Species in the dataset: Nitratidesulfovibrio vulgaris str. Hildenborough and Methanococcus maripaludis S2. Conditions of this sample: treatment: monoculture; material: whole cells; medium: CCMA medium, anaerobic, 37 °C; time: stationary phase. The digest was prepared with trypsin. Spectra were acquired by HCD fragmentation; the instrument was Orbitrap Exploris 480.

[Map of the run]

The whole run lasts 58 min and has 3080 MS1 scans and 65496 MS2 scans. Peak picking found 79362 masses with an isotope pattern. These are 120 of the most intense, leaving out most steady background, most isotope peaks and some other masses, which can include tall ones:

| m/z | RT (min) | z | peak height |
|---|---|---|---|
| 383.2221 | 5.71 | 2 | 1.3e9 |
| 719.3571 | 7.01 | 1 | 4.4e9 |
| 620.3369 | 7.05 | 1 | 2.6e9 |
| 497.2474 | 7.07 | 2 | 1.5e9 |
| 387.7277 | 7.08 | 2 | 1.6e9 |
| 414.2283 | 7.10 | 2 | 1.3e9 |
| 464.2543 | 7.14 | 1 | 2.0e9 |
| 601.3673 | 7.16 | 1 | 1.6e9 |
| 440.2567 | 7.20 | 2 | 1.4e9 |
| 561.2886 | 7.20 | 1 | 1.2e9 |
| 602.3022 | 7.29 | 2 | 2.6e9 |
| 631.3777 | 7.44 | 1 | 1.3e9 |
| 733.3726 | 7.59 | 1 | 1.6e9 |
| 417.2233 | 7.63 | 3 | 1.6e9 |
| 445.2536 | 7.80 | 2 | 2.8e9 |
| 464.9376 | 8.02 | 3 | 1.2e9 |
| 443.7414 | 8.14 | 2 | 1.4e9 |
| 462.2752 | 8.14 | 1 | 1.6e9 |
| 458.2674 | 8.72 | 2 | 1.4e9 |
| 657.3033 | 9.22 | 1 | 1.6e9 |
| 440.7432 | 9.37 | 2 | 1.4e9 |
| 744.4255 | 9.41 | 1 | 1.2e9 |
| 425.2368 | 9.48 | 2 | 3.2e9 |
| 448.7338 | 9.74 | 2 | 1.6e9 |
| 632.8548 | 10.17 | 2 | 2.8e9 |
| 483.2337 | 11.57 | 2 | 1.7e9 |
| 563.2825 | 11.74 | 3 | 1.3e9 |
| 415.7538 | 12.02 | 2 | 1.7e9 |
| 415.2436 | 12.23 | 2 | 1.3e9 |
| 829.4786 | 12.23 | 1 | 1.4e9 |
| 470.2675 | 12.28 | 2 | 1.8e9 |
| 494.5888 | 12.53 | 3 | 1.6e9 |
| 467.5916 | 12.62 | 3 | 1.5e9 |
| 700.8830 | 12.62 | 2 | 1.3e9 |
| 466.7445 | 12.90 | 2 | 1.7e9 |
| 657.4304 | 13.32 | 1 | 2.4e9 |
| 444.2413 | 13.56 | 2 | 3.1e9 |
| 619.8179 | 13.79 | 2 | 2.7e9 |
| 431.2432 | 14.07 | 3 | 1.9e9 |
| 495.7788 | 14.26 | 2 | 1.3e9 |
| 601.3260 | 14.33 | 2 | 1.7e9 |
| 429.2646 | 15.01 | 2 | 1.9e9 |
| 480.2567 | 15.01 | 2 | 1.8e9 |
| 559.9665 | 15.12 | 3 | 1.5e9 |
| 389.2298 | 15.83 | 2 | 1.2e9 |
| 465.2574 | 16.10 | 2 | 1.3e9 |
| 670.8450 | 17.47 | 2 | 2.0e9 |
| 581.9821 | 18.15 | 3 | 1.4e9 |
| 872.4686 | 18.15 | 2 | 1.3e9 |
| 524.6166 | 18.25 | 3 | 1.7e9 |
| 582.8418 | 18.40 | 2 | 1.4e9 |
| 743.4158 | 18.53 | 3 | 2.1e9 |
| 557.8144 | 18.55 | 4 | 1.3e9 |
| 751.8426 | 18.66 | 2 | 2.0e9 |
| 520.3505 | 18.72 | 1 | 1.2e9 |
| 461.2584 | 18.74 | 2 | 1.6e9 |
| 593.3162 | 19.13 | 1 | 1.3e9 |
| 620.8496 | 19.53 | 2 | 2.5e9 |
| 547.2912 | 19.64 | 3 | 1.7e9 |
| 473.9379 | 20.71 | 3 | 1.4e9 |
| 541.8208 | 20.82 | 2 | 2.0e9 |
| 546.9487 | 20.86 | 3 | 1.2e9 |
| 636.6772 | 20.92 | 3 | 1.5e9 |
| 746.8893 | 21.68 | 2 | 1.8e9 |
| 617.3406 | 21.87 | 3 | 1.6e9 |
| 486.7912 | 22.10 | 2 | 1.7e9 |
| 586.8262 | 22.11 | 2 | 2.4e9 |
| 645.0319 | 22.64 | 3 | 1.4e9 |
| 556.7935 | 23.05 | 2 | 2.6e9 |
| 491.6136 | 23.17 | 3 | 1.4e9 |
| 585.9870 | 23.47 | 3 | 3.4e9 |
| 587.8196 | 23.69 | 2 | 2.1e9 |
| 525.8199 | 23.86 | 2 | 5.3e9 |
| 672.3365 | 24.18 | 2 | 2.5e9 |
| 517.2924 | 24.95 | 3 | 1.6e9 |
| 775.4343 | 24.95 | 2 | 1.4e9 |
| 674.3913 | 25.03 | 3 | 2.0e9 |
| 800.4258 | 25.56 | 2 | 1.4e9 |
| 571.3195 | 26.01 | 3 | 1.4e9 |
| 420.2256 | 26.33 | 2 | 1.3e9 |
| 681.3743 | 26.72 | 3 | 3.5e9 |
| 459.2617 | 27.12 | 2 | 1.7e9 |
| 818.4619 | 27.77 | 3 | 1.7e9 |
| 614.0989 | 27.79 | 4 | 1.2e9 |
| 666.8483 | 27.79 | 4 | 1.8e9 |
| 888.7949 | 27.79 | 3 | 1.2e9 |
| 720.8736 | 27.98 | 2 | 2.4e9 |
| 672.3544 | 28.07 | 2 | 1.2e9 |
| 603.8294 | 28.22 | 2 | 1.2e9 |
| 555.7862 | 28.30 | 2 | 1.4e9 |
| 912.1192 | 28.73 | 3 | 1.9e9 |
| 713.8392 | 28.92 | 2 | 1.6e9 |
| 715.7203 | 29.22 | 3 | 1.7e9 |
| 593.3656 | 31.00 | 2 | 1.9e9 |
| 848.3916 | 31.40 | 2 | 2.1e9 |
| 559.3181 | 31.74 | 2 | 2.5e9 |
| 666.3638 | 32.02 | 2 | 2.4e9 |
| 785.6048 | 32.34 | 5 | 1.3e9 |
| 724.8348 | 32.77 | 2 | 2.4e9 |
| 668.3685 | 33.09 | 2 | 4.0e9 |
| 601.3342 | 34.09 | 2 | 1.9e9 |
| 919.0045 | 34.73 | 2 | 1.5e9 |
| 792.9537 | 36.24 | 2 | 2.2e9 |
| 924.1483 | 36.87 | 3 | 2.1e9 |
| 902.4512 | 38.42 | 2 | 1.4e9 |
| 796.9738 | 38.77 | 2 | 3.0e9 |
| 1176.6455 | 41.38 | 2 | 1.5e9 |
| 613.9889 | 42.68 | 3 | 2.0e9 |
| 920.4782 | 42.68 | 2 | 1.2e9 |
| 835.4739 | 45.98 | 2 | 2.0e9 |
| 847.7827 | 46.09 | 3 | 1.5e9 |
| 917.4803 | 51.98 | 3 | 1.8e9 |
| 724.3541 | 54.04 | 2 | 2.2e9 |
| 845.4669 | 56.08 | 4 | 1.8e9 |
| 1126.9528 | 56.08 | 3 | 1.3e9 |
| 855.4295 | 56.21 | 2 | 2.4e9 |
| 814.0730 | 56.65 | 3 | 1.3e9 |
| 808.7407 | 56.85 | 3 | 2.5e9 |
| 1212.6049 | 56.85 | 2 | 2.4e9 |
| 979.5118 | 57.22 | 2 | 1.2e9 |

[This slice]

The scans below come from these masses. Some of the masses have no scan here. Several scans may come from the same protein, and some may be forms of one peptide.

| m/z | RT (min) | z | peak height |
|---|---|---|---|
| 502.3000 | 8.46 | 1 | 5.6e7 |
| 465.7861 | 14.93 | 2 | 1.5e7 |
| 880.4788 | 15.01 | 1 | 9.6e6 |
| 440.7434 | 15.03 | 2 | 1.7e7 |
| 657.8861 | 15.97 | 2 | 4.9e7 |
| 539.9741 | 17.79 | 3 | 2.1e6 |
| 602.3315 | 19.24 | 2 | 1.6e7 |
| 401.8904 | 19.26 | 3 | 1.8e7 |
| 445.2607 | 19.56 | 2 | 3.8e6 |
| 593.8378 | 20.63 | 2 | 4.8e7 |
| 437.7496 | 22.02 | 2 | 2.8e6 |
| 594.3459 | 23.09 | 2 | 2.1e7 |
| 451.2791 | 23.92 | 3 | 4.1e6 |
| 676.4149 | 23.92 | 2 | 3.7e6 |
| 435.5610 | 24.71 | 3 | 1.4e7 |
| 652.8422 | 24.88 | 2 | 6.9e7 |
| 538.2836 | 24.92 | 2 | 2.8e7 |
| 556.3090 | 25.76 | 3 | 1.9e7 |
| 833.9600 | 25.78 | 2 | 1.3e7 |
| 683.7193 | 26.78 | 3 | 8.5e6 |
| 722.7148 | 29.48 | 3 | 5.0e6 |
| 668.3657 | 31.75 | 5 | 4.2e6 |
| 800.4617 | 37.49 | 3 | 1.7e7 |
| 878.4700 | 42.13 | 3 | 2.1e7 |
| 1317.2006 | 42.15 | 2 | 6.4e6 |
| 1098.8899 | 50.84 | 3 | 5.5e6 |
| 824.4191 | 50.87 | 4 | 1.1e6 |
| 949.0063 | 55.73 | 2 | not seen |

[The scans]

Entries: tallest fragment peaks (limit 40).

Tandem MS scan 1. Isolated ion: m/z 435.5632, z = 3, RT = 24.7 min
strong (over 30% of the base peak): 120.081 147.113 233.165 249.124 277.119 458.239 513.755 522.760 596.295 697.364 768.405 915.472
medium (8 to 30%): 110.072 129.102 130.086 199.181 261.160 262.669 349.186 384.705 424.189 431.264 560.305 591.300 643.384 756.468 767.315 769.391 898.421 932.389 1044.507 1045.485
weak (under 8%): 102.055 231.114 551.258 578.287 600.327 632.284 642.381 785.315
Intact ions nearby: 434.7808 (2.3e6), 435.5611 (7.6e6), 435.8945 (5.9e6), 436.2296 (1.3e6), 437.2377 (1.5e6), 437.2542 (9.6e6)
Best match: IFEFAHENGLK, almost certain
From: ABC transporter ATP binding protein family member (MMP0167, Q6M0V1)
Peak annotations: Imm-F (120.081), y10++ (596.295), internal FE-CO (249.124), y9-H2O++ (513.755), y8 (915.472), y6 (697.364), y8++ (458.239), internal FE (277.119), y7 (768.405), a2 (233.165), y9++ (522.760), y1 (147.113), y5 (560.305), y6++ (349.186), y1-H2O (129.102), y1-NH3 (130.086), y7++ (384.705), y4 (431.264), internal FEF (424.189), Imm-H (110.072), b9 (1045.485), y9 (1044.507), b2 (261.160), Imm-E (102.055)

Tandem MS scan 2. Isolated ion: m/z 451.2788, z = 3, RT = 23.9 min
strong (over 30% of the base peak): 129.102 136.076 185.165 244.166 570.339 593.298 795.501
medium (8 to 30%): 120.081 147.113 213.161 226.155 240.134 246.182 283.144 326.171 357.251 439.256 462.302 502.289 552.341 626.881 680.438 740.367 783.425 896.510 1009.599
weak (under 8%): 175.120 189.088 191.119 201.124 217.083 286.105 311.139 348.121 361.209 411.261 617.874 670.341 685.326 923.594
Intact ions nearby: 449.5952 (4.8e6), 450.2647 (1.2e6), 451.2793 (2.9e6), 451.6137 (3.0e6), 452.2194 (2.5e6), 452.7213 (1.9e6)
Best match: VLSEKPDLIIPK, almost certain
From: Cobalamin (Vitamin B12) biosynthesis CbiG protein (cbiG, Q6LWW3)
Peak annotations: y2 (244.166), y1-H2O (129.102), a2 (185.165), y7 (795.501), y10++ (570.339), internal PDLI (439.256), internal PDLII (552.341), y11++ (626.881), y1 (147.113), b2 (213.161), y2-H2O (226.155), y6-H2O (680.438), y8++ (462.302), y3 (357.251), internal PDL (326.171), y8 (923.594), internal SE-CO (189.088), y11-H2O++ (617.874), internal SE (217.083), internal LS (201.124)

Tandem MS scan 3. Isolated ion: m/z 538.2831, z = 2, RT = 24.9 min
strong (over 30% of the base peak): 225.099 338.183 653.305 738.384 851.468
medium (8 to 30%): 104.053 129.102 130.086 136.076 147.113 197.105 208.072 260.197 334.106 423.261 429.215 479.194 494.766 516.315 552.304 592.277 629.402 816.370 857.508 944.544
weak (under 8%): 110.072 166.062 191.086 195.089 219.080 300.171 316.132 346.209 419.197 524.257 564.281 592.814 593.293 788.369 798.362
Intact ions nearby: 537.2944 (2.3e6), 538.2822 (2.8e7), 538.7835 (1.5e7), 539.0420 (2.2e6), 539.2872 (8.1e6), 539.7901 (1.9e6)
Best match: SHIWEYIK, almost certain
From: ABC transporter ATP binding protein family member (MMP0167, Q6M0V1)
Peak annotations: b2 (225.099), y6 (851.468), y5 (738.384), b3 (338.183), b5 (653.305), y1 (147.113), y7++ (494.766), b6 (816.370), y1-H2O (129.102), y3 (423.261), y1-NH3 (130.086), a2 (197.105), internal IWE (429.215), Imm-Y (136.076), internal IWEY (592.277), internal WEY (479.194), y2 (260.197), y4 (552.304), a6 (788.369), b4 (524.257), Imm-H (110.072), internal IW (300.171), internal WE (316.132), b6-H2O (798.362)
Probable co-eluting peptide: MSDIIGIAQK/2 at m/z 538.30, with b2 (219.080), b3 (334.106), y3 (346.209), y5 (516.315), y6 (629.402), y8 (857.508), y9 (944.544)

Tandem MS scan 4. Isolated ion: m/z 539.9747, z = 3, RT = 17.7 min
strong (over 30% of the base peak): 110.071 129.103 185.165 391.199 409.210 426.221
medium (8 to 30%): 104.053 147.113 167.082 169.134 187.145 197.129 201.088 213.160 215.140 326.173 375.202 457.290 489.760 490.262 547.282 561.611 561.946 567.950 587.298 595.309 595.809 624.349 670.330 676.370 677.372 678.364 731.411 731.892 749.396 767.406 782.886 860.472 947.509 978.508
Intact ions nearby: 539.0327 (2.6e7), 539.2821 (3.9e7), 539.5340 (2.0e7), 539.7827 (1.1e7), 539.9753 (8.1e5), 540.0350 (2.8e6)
Best match: unknown

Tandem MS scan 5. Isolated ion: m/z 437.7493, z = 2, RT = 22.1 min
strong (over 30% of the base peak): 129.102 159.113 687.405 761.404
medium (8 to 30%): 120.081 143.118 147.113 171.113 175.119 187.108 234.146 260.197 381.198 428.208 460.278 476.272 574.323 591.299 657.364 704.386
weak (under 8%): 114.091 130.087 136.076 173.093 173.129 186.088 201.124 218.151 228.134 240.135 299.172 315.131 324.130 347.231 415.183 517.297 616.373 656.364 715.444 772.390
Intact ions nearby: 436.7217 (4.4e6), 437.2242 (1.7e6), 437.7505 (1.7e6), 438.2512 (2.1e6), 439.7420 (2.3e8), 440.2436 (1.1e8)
Best match: IGIDELSK, highly likely
From: Cobalamin (Vitamin B12) biosynthesis CbiG protein (cbiG, Q6LWW3)
Peak annotations: y7 (761.404), y1-H2O (129.102), y6 (704.386), y1 (147.113), y5 (591.299), y2 (234.146), b2 (171.113), a2 (143.118), y4 (476.272), y1-NH3 (130.087), internal GIDE (415.183), y3 (347.231)

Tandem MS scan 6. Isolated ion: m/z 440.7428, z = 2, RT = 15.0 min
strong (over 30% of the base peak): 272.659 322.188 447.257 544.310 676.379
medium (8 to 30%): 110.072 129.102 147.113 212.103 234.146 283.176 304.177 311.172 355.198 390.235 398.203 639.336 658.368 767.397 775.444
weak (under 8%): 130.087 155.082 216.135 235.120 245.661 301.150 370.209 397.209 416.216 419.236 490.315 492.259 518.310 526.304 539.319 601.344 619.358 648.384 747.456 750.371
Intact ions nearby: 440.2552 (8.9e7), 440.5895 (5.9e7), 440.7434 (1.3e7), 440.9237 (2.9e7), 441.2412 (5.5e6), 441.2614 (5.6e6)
Best match: IQEISYK, highly likely / IQEIYSK, less likely
The peaks leave doubt about the order of one residue pair.
From: ABC transporter ATP binding protein family member (MMP0167, Q6M0V1)
Peak annotations for the first candidate: y1-H2O (129.102), y5 (639.336), y6 (767.397), y1 (147.113), y6-NH3 (750.371), y1-NH3 (130.087), y3 (397.209)
Probable co-eluting peptide: AIHPVTGVPGGVSK/3 at m/z 440.26, with y2 (234.146), b3 (322.188), y4 (390.235), y5 (447.257), b5 (518.310), y6 (544.310), b6 (619.358), b7 (676.379), b8 (775.444)

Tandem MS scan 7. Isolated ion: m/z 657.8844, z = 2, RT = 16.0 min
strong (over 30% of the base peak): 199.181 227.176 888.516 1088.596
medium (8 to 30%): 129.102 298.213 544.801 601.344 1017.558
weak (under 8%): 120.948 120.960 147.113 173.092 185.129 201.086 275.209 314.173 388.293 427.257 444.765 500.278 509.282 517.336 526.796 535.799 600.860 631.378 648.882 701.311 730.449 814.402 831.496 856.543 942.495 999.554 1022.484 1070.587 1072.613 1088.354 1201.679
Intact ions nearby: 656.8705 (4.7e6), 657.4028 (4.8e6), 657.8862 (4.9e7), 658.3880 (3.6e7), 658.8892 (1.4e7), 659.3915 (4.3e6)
Best match: IIAEGTVNELKK, almost certain
From: ABC transporter ATP binding protein family member (MMP0167, Q6M0V1)
Peak annotations: y10 (1088.596), a2 (199.181), y8 (888.516), b2 (227.176), y9 (1017.558), y10++ (544.801), y11++ (601.344), b3 (298.213), y1-H2O (129.102), y10-H2O (1070.587), y5 (631.378), y11 (1201.679), y9++ (509.282), y7 (831.496), y6 (730.449), y9-H2O++ (500.278), y9-H2O (999.554), internal AE (201.086), y2 (275.209), y1 (147.113), y8++ (444.765), internal IA (185.129), precursor-H2O++ (648.882), y3 (388.293), internal AE-CO (173.092), b4 (427.257), internal IAE (314.173), y10-H2O++ (535.799), y4 (517.336)

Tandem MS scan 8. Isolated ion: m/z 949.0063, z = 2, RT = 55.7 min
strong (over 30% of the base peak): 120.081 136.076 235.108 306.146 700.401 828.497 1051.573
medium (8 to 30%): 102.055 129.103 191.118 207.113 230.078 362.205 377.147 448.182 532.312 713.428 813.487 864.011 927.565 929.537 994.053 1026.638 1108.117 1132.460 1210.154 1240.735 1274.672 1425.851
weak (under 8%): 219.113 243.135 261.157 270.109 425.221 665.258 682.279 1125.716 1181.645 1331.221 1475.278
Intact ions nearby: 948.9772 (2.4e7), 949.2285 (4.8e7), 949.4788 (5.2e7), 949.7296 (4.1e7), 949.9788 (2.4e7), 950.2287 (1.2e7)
Best match: none found
Seems to contain ions of: YAAFNDYGTELEGFIDEMTSLGKDVVVKPAGLTGGK/4 at m/z 948.98, with b2 (235.108), y3 (261.157), b3 (306.146), y4 (362.205), y6 (532.312), b6 (682.279), y8 (700.401), y9 (828.497), y10 (927.565), y11 (1026.638), b10 (1132.460), y15 (1425.851)

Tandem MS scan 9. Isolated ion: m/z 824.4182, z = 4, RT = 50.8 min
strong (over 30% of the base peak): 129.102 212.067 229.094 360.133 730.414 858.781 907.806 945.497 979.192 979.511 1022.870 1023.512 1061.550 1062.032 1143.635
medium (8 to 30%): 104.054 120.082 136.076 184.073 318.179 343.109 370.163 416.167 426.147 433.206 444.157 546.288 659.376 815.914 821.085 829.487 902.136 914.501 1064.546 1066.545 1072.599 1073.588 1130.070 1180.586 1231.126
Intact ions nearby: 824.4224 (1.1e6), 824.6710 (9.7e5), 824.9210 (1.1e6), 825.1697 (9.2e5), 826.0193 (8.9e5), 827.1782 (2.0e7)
Best match: NNMTIFLTTHYMEEAELLADKVAIIDNGK, almost certain
From: ABC transporter ATP binding protein family member (MMP0167, Q6M0V1)
Peak annotations: b2 (229.094), y24+++ (907.806), y26+++ (979.192), y25+++ (945.497), y7 (730.414), y1-H2O (129.102), b2-NH3 (212.067), b3 (360.133), y27+++ (1022.870), y11 (1143.635), y19++ (1061.550), y23+++ (858.781), y20++ (1130.070), y8 (829.487), Imm-Y (136.076), y3 (318.179), y10 (1072.599), y22+++ (821.085), y22++ (1231.126), y6 (659.376), b3-NH3 (343.109), Imm-M (104.054), y4 (433.206), y5 (546.288), y21++ (1180.586), Imm-F (120.082), y17++ (914.501), b4-NH3 (444.157)

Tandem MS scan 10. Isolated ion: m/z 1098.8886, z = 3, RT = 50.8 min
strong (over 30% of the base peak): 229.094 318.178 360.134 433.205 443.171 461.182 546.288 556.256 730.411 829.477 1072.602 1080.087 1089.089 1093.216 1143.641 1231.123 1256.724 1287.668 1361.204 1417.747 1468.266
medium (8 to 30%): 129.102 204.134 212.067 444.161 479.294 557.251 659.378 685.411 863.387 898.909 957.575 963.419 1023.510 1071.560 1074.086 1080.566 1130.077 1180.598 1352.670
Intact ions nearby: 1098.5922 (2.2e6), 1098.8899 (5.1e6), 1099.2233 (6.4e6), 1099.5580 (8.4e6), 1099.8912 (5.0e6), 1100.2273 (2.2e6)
Same neutral mass as scan 9, in a different charge state and at about the same time. Shared peaks include that scan's y6, y7, y8, y10, y11, y20++, y21++ and y22++.
Best match: NNMTIFLTTHYMEEAELLADKVAIIDNGK, almost certain
From: ABC transporter ATP binding protein family member (MMP0167, Q6M0V1)
Peak annotations: b2 (229.094), y24++ (1361.204), y22++ (1231.123), b4-H2O (443.171), y11 (1143.641), b3 (360.134), b4 (461.182), y5 (546.288), y7 (730.411), y23++ (1287.668), b5-H2O (556.256), y3 (318.178), precursor-NH3+++ (1093.216), y4 (433.205), y8 (829.477), y26++ (1468.266), y25++ (1417.747), y12 (1256.724), y10 (1072.602), y21++ (1180.598), y1-H2O (129.102), y6 (659.378), y9 (957.575), y24-NH3++ (1352.670), y20++ (1130.077), b4-NH3 (444.161), b14++ (863.387), b16++ (963.419), b2-NH3 (212.067), y13++ (685.411), y2 (204.134), b15++ (898.909), y9++ (479.294)

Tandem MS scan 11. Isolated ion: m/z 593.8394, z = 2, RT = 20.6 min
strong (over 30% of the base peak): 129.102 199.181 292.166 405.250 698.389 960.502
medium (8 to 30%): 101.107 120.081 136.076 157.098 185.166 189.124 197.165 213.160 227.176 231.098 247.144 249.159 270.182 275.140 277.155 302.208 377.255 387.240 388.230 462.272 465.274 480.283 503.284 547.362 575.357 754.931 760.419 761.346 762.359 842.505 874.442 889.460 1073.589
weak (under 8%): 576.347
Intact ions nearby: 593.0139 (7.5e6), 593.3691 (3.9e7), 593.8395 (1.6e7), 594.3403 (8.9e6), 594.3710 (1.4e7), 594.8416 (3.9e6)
Compared with scan 7, this peptide measures about 128.09 Da lighter. Shared peaks include that scan's b2. Shifted by that mass: that scan's y5 to 503.284 (y4 here), y8 to 760.419 (y7 here), y9 to 889.460 (y8 here), y10 to 960.502 (y9 here), y11 to 1073.589 (y10 here).
Best match: IIAEGTVNELK, almost certain
From: ABC transporter ATP binding protein family member (MMP0167, Q6M0V1)
Peak annotations: y9 (960.502), y1-H2O (129.102), a2 (199.181), y7 (760.419), b2 (227.176), y8 (889.460), y10 (1073.589), Imm-K (101.107), y4 (503.284)

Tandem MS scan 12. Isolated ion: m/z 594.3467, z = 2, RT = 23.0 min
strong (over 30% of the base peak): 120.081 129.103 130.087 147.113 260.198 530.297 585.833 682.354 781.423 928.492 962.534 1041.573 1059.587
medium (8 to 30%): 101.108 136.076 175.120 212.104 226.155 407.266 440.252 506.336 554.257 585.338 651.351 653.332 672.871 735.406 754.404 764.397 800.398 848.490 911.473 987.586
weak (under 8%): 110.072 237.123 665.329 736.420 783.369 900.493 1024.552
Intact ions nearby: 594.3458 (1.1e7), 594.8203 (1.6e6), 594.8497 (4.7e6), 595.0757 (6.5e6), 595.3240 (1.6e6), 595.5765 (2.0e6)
Best match: KPNLNDVFIK, almost certain
From: ABC transporter ATP binding protein family member (MMP0167, Q6M0V1)
Peak annotations: b8 (928.492), y1-H2O (129.103), y9 (1059.587), y1 (147.113), b7 (781.423), Imm-F (120.081), b6 (682.354), y9++ (530.297), precursor-NH3++ (585.833), y1-NH3 (130.087), y2 (260.198), y8 (962.534), b9 (1041.573), precursor-H2O++ (585.338), y4 (506.336), y3 (407.266), y7 (848.490), y6 (735.406), b8-NH3 (911.473), internal PNLND (554.257), b2 (226.155), internal PN (212.104), b7-NH3 (764.397), a1 (101.108), b6-NH3 (665.329), a8 (900.493), b9-NH3 (1024.552)

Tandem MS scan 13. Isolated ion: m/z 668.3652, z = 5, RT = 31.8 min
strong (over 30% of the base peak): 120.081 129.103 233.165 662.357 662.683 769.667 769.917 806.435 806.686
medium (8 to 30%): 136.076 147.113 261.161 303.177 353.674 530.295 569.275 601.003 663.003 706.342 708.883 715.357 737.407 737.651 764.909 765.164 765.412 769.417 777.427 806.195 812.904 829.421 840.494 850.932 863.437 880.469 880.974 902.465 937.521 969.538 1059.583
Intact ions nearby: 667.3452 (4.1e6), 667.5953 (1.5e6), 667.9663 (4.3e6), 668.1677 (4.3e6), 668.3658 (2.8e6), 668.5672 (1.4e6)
Best match: IFEFAHEN[Deamidated]GLKIQEISYKKPNLNDVFIK isolated at M+2, about even
From: ABC transporter ATP binding protein family member (MMP0167, Q6M0V1), if the peptide is right
Peak annotations: y1-H2O (129.103), Imm-F (120.081), a2 (233.165), Imm-Y (136.076), y1 (147.113), y9 (1059.583), b2 (261.161), y9++ (530.295), b14++ (829.421)

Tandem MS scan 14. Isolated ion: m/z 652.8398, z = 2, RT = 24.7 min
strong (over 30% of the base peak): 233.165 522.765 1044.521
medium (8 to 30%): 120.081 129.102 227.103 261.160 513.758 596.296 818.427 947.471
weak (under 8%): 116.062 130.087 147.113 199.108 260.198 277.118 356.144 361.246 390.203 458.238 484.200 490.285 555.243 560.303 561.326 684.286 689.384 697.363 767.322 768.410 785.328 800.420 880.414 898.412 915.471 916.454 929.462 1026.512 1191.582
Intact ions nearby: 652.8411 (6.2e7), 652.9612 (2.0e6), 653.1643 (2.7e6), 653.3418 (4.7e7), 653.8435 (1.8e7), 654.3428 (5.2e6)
Same neutral mass as scan 1, in a different charge state and at about the same time. Shared peaks include that scan's y5, y6, y7, y8, y8++, y9, y9++ and y10++.
Best match: IFEFAHENGLK, almost certain
From: ABC transporter ATP binding protein family member (MMP0167, Q6M0V1)
Peak annotations: y9++ (522.765), y9 (1044.521), a2 (233.165), Imm-F (120.081), y10++ (596.296), b2 (261.160), y9-H2O++ (513.758), y1-H2O (129.102), y1 (147.113), y8 (915.471), y6 (697.363), y7 (768.410), y10 (1191.582), y1-NH3 (130.087), y9-H2O (1026.512), b3 (390.203), y8++ (458.238), y2 (260.198), y5 (560.303), internal FE (277.118)
Probable co-eluting peptide: LFPEEQAETLK/2 at m/z 652.84, with y3 (361.246), y4 (490.285), y5 (561.326), y6 (689.384), y7 (818.427), y8 (947.471)

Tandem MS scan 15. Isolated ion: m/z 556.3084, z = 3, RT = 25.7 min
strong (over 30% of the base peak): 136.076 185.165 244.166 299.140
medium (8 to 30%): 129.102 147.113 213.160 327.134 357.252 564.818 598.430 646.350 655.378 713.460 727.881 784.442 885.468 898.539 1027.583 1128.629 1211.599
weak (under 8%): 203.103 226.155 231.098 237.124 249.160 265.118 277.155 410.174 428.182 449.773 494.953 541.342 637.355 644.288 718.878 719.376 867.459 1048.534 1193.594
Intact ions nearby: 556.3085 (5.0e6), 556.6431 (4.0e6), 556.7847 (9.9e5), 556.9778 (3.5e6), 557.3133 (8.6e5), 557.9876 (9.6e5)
Best match: VIYYTENADLKIPK, almost certain
From: ABC transporter ATP binding protein family member (MMP0167, Q6M0V1)
Peak annotations: a2 (185.165), y2 (244.166), Imm-Y (136.076), internal YY-CO (299.140), b2 (213.160), y10 (1128.629), y10++ (564.818), y12++ (727.881), y1-H2O (129.102), y11++ (646.350), y8 (898.539), internal YY (327.134), y9 (1027.583), y3 (357.252), y1 (147.113), y5 (598.430), y6 (713.460), y2-H2O (226.155), internal IY-CO (249.160), internal TE (231.098), internal TE-CO (203.103), y12-H2O++ M+1 (719.376), internal YT (265.118), internal YT-CO (237.124), y12-H2O++ (718.878), internal YYT (428.182), internal YYT-H2O (410.174), y8++ (449.773), internal IY (277.155)

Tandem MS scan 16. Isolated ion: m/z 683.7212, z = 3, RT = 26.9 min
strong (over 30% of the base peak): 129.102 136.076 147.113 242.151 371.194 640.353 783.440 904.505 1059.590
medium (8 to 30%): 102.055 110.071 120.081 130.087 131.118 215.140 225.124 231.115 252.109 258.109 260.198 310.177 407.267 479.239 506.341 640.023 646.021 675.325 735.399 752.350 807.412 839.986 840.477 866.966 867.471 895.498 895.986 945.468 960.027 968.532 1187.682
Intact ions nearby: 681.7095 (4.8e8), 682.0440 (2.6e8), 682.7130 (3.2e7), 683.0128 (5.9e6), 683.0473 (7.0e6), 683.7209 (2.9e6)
Against scan 12, this peptide measures about 861.46 Da heavier. The peaks in common include that scan's y1, y2, y3, y4, y6 and y9.
Best match: IQEISYKKPNLNDVFIK, almost certain
From: ABC transporter ATP binding protein family member (MMP0167, Q6M0V1)
Peak annotations: y1-H2O (129.102), y15++ (904.505), b2 (242.151), y9 (1059.590), Imm-Y (136.076), y1 (147.113), y13++ (783.440), b3 (371.194), y14++ (839.986), Imm-F (120.081), b2-NH3 (225.124), y1-NH3 (130.087), y10 (1187.682), y15-NH3++ (895.986), y16-NH3++ (960.027), y16++ (968.532), y2 (260.198), y6 (735.399), Imm-E (102.055), y4 (506.341), y3 (407.267), y16+++ (646.021), internal QE (258.109), y15-H2O++ (895.498)

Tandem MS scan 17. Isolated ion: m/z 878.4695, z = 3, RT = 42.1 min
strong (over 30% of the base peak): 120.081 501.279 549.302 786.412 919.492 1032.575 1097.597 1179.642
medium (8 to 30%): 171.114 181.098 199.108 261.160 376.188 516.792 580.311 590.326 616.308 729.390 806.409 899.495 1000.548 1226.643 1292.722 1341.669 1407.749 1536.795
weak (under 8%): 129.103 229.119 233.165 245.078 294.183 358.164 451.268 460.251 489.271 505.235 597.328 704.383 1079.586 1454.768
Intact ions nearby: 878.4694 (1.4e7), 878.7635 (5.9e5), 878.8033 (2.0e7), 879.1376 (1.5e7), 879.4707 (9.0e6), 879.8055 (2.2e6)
Best match: SLIHEPEILFLDEPTIGLDPQTR, almost certain
From: ABC transporter ATP binding protein family member (MMP0167, Q6M0V1)
Peak annotations: y4 (501.279), y7 (786.412), y10 (1097.597), b9 (1032.575), y10++ (549.302), b8 (919.492), b10 (1179.642), Imm-F (120.081), b13 (1536.795), b5 (580.311), y8 (899.495), y5 (616.308), b9++ (516.792), b10++ (590.326), y9 (1000.548), y6 (729.390), b7 (806.409), internal FLD (376.188), y12 (1341.669), b12 (1407.749), b11 (1292.722), internal PT (199.108), internal PT-H2O (181.098), internal LF (261.160), internal IG (171.114), y11 (1226.643), internal LF-CO (233.165), y10-H2O (1079.586), internal DE (245.078), b4 (451.268), internal LD (229.119), internal PTIGLD (597.328), internal LFLD (489.271), b8++ (460.251), internal LDE (358.164), b12++ (704.383)

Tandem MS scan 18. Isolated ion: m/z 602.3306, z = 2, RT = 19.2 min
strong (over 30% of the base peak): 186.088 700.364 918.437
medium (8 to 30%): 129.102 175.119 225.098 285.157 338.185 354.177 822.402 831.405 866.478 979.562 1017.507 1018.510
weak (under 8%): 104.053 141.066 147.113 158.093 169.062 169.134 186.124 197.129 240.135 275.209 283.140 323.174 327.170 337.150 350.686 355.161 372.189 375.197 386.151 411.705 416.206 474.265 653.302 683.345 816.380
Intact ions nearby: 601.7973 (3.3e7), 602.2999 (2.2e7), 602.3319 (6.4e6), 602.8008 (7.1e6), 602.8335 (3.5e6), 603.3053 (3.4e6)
Against scan 3, the neutral mass is about 128.10 Da heavier. Recurring here: that scan's b2, b3, b5, b6 and y1. Shifted by that mass: that scan's y5 to 866.478 (y6 here), y6 to 979.562 (y7 here).
Best match: SHIWEYIKK, highly likely
From: ABC transporter ATP binding protein family member (MMP0167, Q6M0V1)
Peak annotations: b2 (225.098), y6 (866.478), y7 (979.562), y1-H2O (129.102), b3 (338.185), b6 (816.380), y2 (275.209), b5 (653.302), y1 (147.113)
Probable co-eluting peptide: ANVSMPEVAER/2 at m/z 601.80, with y1 (175.119), b2 (186.088), b3 (285.157), b4 (372.189), y3 (375.197), y4 (474.265), y6 (700.364), y7 (831.405), y8 (918.437), y9 (1017.507)

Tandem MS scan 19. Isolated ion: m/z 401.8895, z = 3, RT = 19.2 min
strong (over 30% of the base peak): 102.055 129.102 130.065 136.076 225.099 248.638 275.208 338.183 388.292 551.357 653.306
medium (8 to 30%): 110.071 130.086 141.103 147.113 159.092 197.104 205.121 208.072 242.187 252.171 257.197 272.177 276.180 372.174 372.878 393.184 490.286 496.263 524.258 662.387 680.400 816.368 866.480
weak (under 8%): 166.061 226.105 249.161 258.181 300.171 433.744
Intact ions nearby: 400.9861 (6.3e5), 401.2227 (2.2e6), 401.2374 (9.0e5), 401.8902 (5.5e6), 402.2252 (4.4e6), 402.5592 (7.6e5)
Same neutral mass as scan 18, at another charge and at about the same time. Shared peaks include scan 18's b2, b3, b5, b6, y1, y2 and y6.
Best match: SHIWEYIKK, almost certain
From: ABC transporter ATP binding protein family member (MMP0167, Q6M0V1)
Peak annotations: b2 (225.099), y1-H2O (129.102), Imm-Y (136.076), b3 (338.183), y4 (551.357), y2 (275.208), b5 (653.306), Imm-E (102.055), y3 (388.292), b4 (524.258), y5 (680.400), y6 (866.480), y1 (147.113), y8+++ (372.878), Imm-W (159.092), y4++ (276.180), internal IK (242.187), a2 (197.104), y5-H2O (662.387), y1-NH3 (130.086), Imm-H (110.071), y2-H2O (257.197), b6 (816.368), y7++ (490.286), internal IW-CO (272.177), y2-NH3 (258.181), y6++ (433.744), internal IW (300.171)

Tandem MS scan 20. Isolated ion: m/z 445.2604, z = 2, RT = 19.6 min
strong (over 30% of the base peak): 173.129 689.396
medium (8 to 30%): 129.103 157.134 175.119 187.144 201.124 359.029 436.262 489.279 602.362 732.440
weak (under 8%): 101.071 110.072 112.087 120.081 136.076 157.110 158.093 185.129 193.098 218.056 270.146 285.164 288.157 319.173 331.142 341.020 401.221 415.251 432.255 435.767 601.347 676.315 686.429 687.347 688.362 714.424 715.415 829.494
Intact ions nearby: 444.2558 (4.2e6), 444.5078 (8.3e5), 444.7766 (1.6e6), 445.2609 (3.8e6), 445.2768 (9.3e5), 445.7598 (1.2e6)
Best match: TVSLGLGSR, more likely than not / TVSIGIGSR, less likely
I/L variants: identical fragment masses.
From: Cobalamin (Vitamin B12) biosynthesis CbiG protein (cbiG, Q6LWW3)
Peak annotations for the first candidate: y7 (689.396), a2 (173.129), y5 (489.279), y1 (175.119), b2 (201.124), y6 (602.362), b3 (288.157), y1-H2O (157.110), b3-H2O (270.146), y1-NH3 (158.093), y3 (319.173), Imm-R-NH3 (112.087), y4 (432.255)

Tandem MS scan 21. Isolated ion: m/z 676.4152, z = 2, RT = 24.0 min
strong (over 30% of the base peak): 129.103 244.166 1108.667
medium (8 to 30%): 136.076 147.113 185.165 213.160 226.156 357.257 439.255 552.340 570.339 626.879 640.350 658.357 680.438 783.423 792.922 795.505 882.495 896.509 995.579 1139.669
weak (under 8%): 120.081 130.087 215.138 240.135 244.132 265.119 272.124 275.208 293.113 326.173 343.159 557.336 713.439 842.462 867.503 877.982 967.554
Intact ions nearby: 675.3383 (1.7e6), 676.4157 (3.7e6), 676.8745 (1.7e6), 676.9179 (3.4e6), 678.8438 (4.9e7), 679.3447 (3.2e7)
Same neutral mass as scan 2, at another charge and at about the same time. The peaks in common include scan 2's b2, y1, y2, y7, y10++ and y11++.
Best match: VLSEKPDLIIPK, almost certain
From: Cobalamin (Vitamin B12) biosynthesis CbiG protein (cbiG, Q6LWW3)
Peak annotations: y2 (244.166), y1-H2O (129.103), b10 (1108.667), a2 (185.165), b9 (995.579), y1 (147.113), y7 (795.505), y10 (1139.669), y10++ (570.339), b8 (882.495), b2 (213.160), y2-H2O (226.156), internal PDLI (439.255), internal PDLII (552.340), y6-H2O (680.438), y11++ (626.879), y1-NH3 (130.087), b5 (557.336), internal PDL (326.173)

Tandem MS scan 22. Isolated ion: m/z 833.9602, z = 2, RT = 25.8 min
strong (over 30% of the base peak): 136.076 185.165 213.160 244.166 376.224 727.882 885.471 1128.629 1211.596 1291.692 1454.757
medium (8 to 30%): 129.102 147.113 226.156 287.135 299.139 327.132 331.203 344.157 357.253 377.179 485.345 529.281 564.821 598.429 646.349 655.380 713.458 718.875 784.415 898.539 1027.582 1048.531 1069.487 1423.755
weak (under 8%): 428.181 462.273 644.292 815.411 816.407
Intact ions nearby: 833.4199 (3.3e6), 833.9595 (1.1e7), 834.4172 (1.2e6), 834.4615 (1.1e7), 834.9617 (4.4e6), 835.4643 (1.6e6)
The same neutral mass as scan 15, at another charge and at about the same time. Shared peaks include that scan's y5, y6, y8, y9, y10, y10++, y11++ and y12++.
Best match: VIYYTENADLKIPK, almost certain
From: ABC transporter ATP binding protein family member (MMP0167, Q6M0V1)
Peak annotations: y2 (244.166), a2 (185.165), b2 (213.160), y10 (1128.629), Imm-Y (136.076), y12++ (727.882), b3 (376.224), y11 (1291.692), y12 (1454.757), internal YY-CO (299.139), y1-H2O (129.102), internal YY (327.132), y9 (1027.582), b12 (1423.755), y8 (898.539), y11++ (646.349), y3 (357.253), y10++ (564.821), y2-H2O (226.156), y1 (147.113), y5 (598.429), y12-H2O++ (718.875), b9 (1069.487), y4 (485.345), y6 (713.458), internal YYT (428.181)

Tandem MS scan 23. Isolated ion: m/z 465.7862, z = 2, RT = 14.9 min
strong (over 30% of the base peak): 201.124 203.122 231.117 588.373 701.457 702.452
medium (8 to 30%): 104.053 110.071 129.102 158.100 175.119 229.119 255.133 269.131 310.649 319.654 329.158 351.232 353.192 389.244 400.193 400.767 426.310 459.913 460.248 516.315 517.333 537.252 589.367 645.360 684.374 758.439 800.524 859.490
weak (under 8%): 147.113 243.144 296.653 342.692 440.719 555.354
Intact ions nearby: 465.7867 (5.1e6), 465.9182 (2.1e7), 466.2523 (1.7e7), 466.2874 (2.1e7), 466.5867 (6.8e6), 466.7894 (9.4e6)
Best match: DIISINKK, almost certain
From: Cobalamin (Vitamin B12) biosynthesis CbiG protein (cbiG, Q6LWW3)
Peak annotations: a2 (201.124), y6 (702.452), y5 (589.367), y1-H2O (129.102), b2 (229.119), y1 (147.113)
Probable co-eluting peptide: RGDAHTIEVLER/3 at m/z 465.92, with y1 (175.119), b3 (329.158), b4 (400.193), y4 (516.315), b5 (537.252), y5 (645.360), y6 (758.439), y7 (859.490)

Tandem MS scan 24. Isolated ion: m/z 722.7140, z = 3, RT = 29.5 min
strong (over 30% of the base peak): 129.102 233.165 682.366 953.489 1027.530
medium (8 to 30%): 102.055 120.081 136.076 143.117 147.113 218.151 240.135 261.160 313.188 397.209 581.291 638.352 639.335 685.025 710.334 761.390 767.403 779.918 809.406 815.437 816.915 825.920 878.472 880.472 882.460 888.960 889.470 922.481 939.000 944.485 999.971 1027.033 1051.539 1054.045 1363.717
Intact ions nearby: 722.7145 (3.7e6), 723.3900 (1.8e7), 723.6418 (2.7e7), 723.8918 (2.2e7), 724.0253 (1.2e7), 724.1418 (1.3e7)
Relative to scan 1, this peptide measures about 861.45 Da heavier. Shared peaks include that scan's b2 and y1. Moved by the same mass, divided by the ion's charge: scan 1's y6++ to 779.918 (y13++ here), y7++ to 815.437 (y14++ here), y8++ to 888.960 (y15++ here), y9++ to 953.489 (y16++ here), y10++ to 1027.033 (y17++ here).
Best match: IFEFAHENGLKIQEISYK, almost certain
From: ABC transporter ATP binding protein family member (MMP0167, Q6M0V1)
Peak annotations: y1-H2O (129.102), y16++ (953.489), a2 (233.165), y17++ M+1 (1027.530), y15++ M+1 (889.470), b2 (261.160), Imm-F (120.081), Imm-Y (136.076), y13++ (779.918), y15++ (888.960), y17++ (1027.033), y1 (147.113), y14++ (815.437), y7 (880.472), Imm-E (102.055), y5 (639.335), y16-H2O++ (944.485), y3 (397.209), y11-NH3++ (638.352), y6 (767.403)
Probable co-eluting peptide: EKGVEIKTEILEGTPSKEIVEYAEAK/4 at m/z 723.39, with y2 (218.151), y5 (581.291), y6 (710.334), y7 (809.406), y9 (1051.539), y12 (1363.717)

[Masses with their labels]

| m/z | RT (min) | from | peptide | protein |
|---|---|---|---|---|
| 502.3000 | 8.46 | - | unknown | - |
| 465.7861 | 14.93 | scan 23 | DIISINKK | cbiG |
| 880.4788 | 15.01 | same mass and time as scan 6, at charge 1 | IQEISYK | ABC transporter ATP binding protein family member (Q6M0V1) |
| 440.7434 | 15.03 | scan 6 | IQEISYK | ABC transporter ATP binding protein family member (Q6M0V1) |
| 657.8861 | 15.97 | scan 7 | IIAEGTVNELKK | ABC transporter ATP binding protein family member (Q6M0V1) |
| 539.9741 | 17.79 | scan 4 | unknown | - |
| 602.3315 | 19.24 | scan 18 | SHIWEYIKK | ABC transporter ATP binding protein family member (Q6M0V1) |
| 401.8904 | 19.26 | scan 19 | SHIWEYIKK | ABC transporter ATP binding protein family member (Q6M0V1) |
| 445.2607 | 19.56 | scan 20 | TVSLGLGSR (I or L uncertain) | cbiG |
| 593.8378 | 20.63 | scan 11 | IIAEGTVNELK | ABC transporter ATP binding protein family member (Q6M0V1) |
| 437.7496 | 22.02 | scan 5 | IGIDELSK | cbiG |
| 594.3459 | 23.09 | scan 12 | KPNLNDVFIK | ABC transporter ATP binding protein family member (Q6M0V1) |
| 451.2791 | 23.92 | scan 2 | VLSEKPDLIIPK | cbiG |
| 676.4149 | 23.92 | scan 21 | VLSEKPDLIIPK | cbiG |
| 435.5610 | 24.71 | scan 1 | IFEFAHENGLK | ABC transporter ATP binding protein family member (Q6M0V1) |
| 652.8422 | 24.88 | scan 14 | IFEFAHENGLK | ABC transporter ATP binding protein family member (Q6M0V1) |
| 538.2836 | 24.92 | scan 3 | SHIWEYIK | ABC transporter ATP binding protein family member (Q6M0V1) |
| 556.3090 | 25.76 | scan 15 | VIYYTENADLKIPK | ABC transporter ATP binding protein family member (Q6M0V1) |
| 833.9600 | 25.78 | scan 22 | VIYYTENADLKIPK | ABC transporter ATP binding protein family member (Q6M0V1) |
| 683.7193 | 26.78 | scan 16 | IQEISYKKPNLNDVFIK | ABC transporter ATP binding protein family member (Q6M0V1) |
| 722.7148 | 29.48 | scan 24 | IFEFAHENGLKIQEISYK | ABC transporter ATP binding protein family member (Q6M0V1) |
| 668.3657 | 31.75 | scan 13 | IFEFAHEN[Deamidated]GLKIQEISYKKPNLNDVFIK isolated at M+2 (uncertain) | ABC transporter ATP binding protein family member (Q6M0V1), if the peptide is right |
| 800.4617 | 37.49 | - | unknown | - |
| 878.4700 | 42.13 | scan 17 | SLIHEPEILFLDEPTIGLDPQTR | ABC transporter ATP binding protein family member (Q6M0V1) |
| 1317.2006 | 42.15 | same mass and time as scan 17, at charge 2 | SLIHEPEILFLDEPTIGLDPQTR | ABC transporter ATP binding protein family member (Q6M0V1) |
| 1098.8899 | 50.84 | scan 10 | NNMTIFLTTHYMEEAELLADKVAIIDNGK | ABC transporter ATP binding protein family member (Q6M0V1) |
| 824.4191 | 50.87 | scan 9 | NNMTIFLTTHYMEEAELLADKVAIIDNGK | ABC transporter ATP binding protein family member (Q6M0V1) |
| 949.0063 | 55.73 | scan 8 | unknown | - |

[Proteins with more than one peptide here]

- Scans 1, 3, 6, 7, 9, 10, 11, 12, 14, 15, 16, 17, 18, 19, 22 and 24: 12 peptides of ABC transporter ATP binding protein family member (MMP0167, Q6M0V1). These scans cover residues 148-179, 184-224 and 255-296 of its 322 residues. Scan 13 may belong here too.
- Scans 2, 5, 20, 21 and 23: 4 peptides of Cobalamin (Vitamin B12) biosynthesis CbiG protein (cbiG, Q6LWW3). These scans cover residues 121-128, 139-158 and 191-199 of its 323 residues.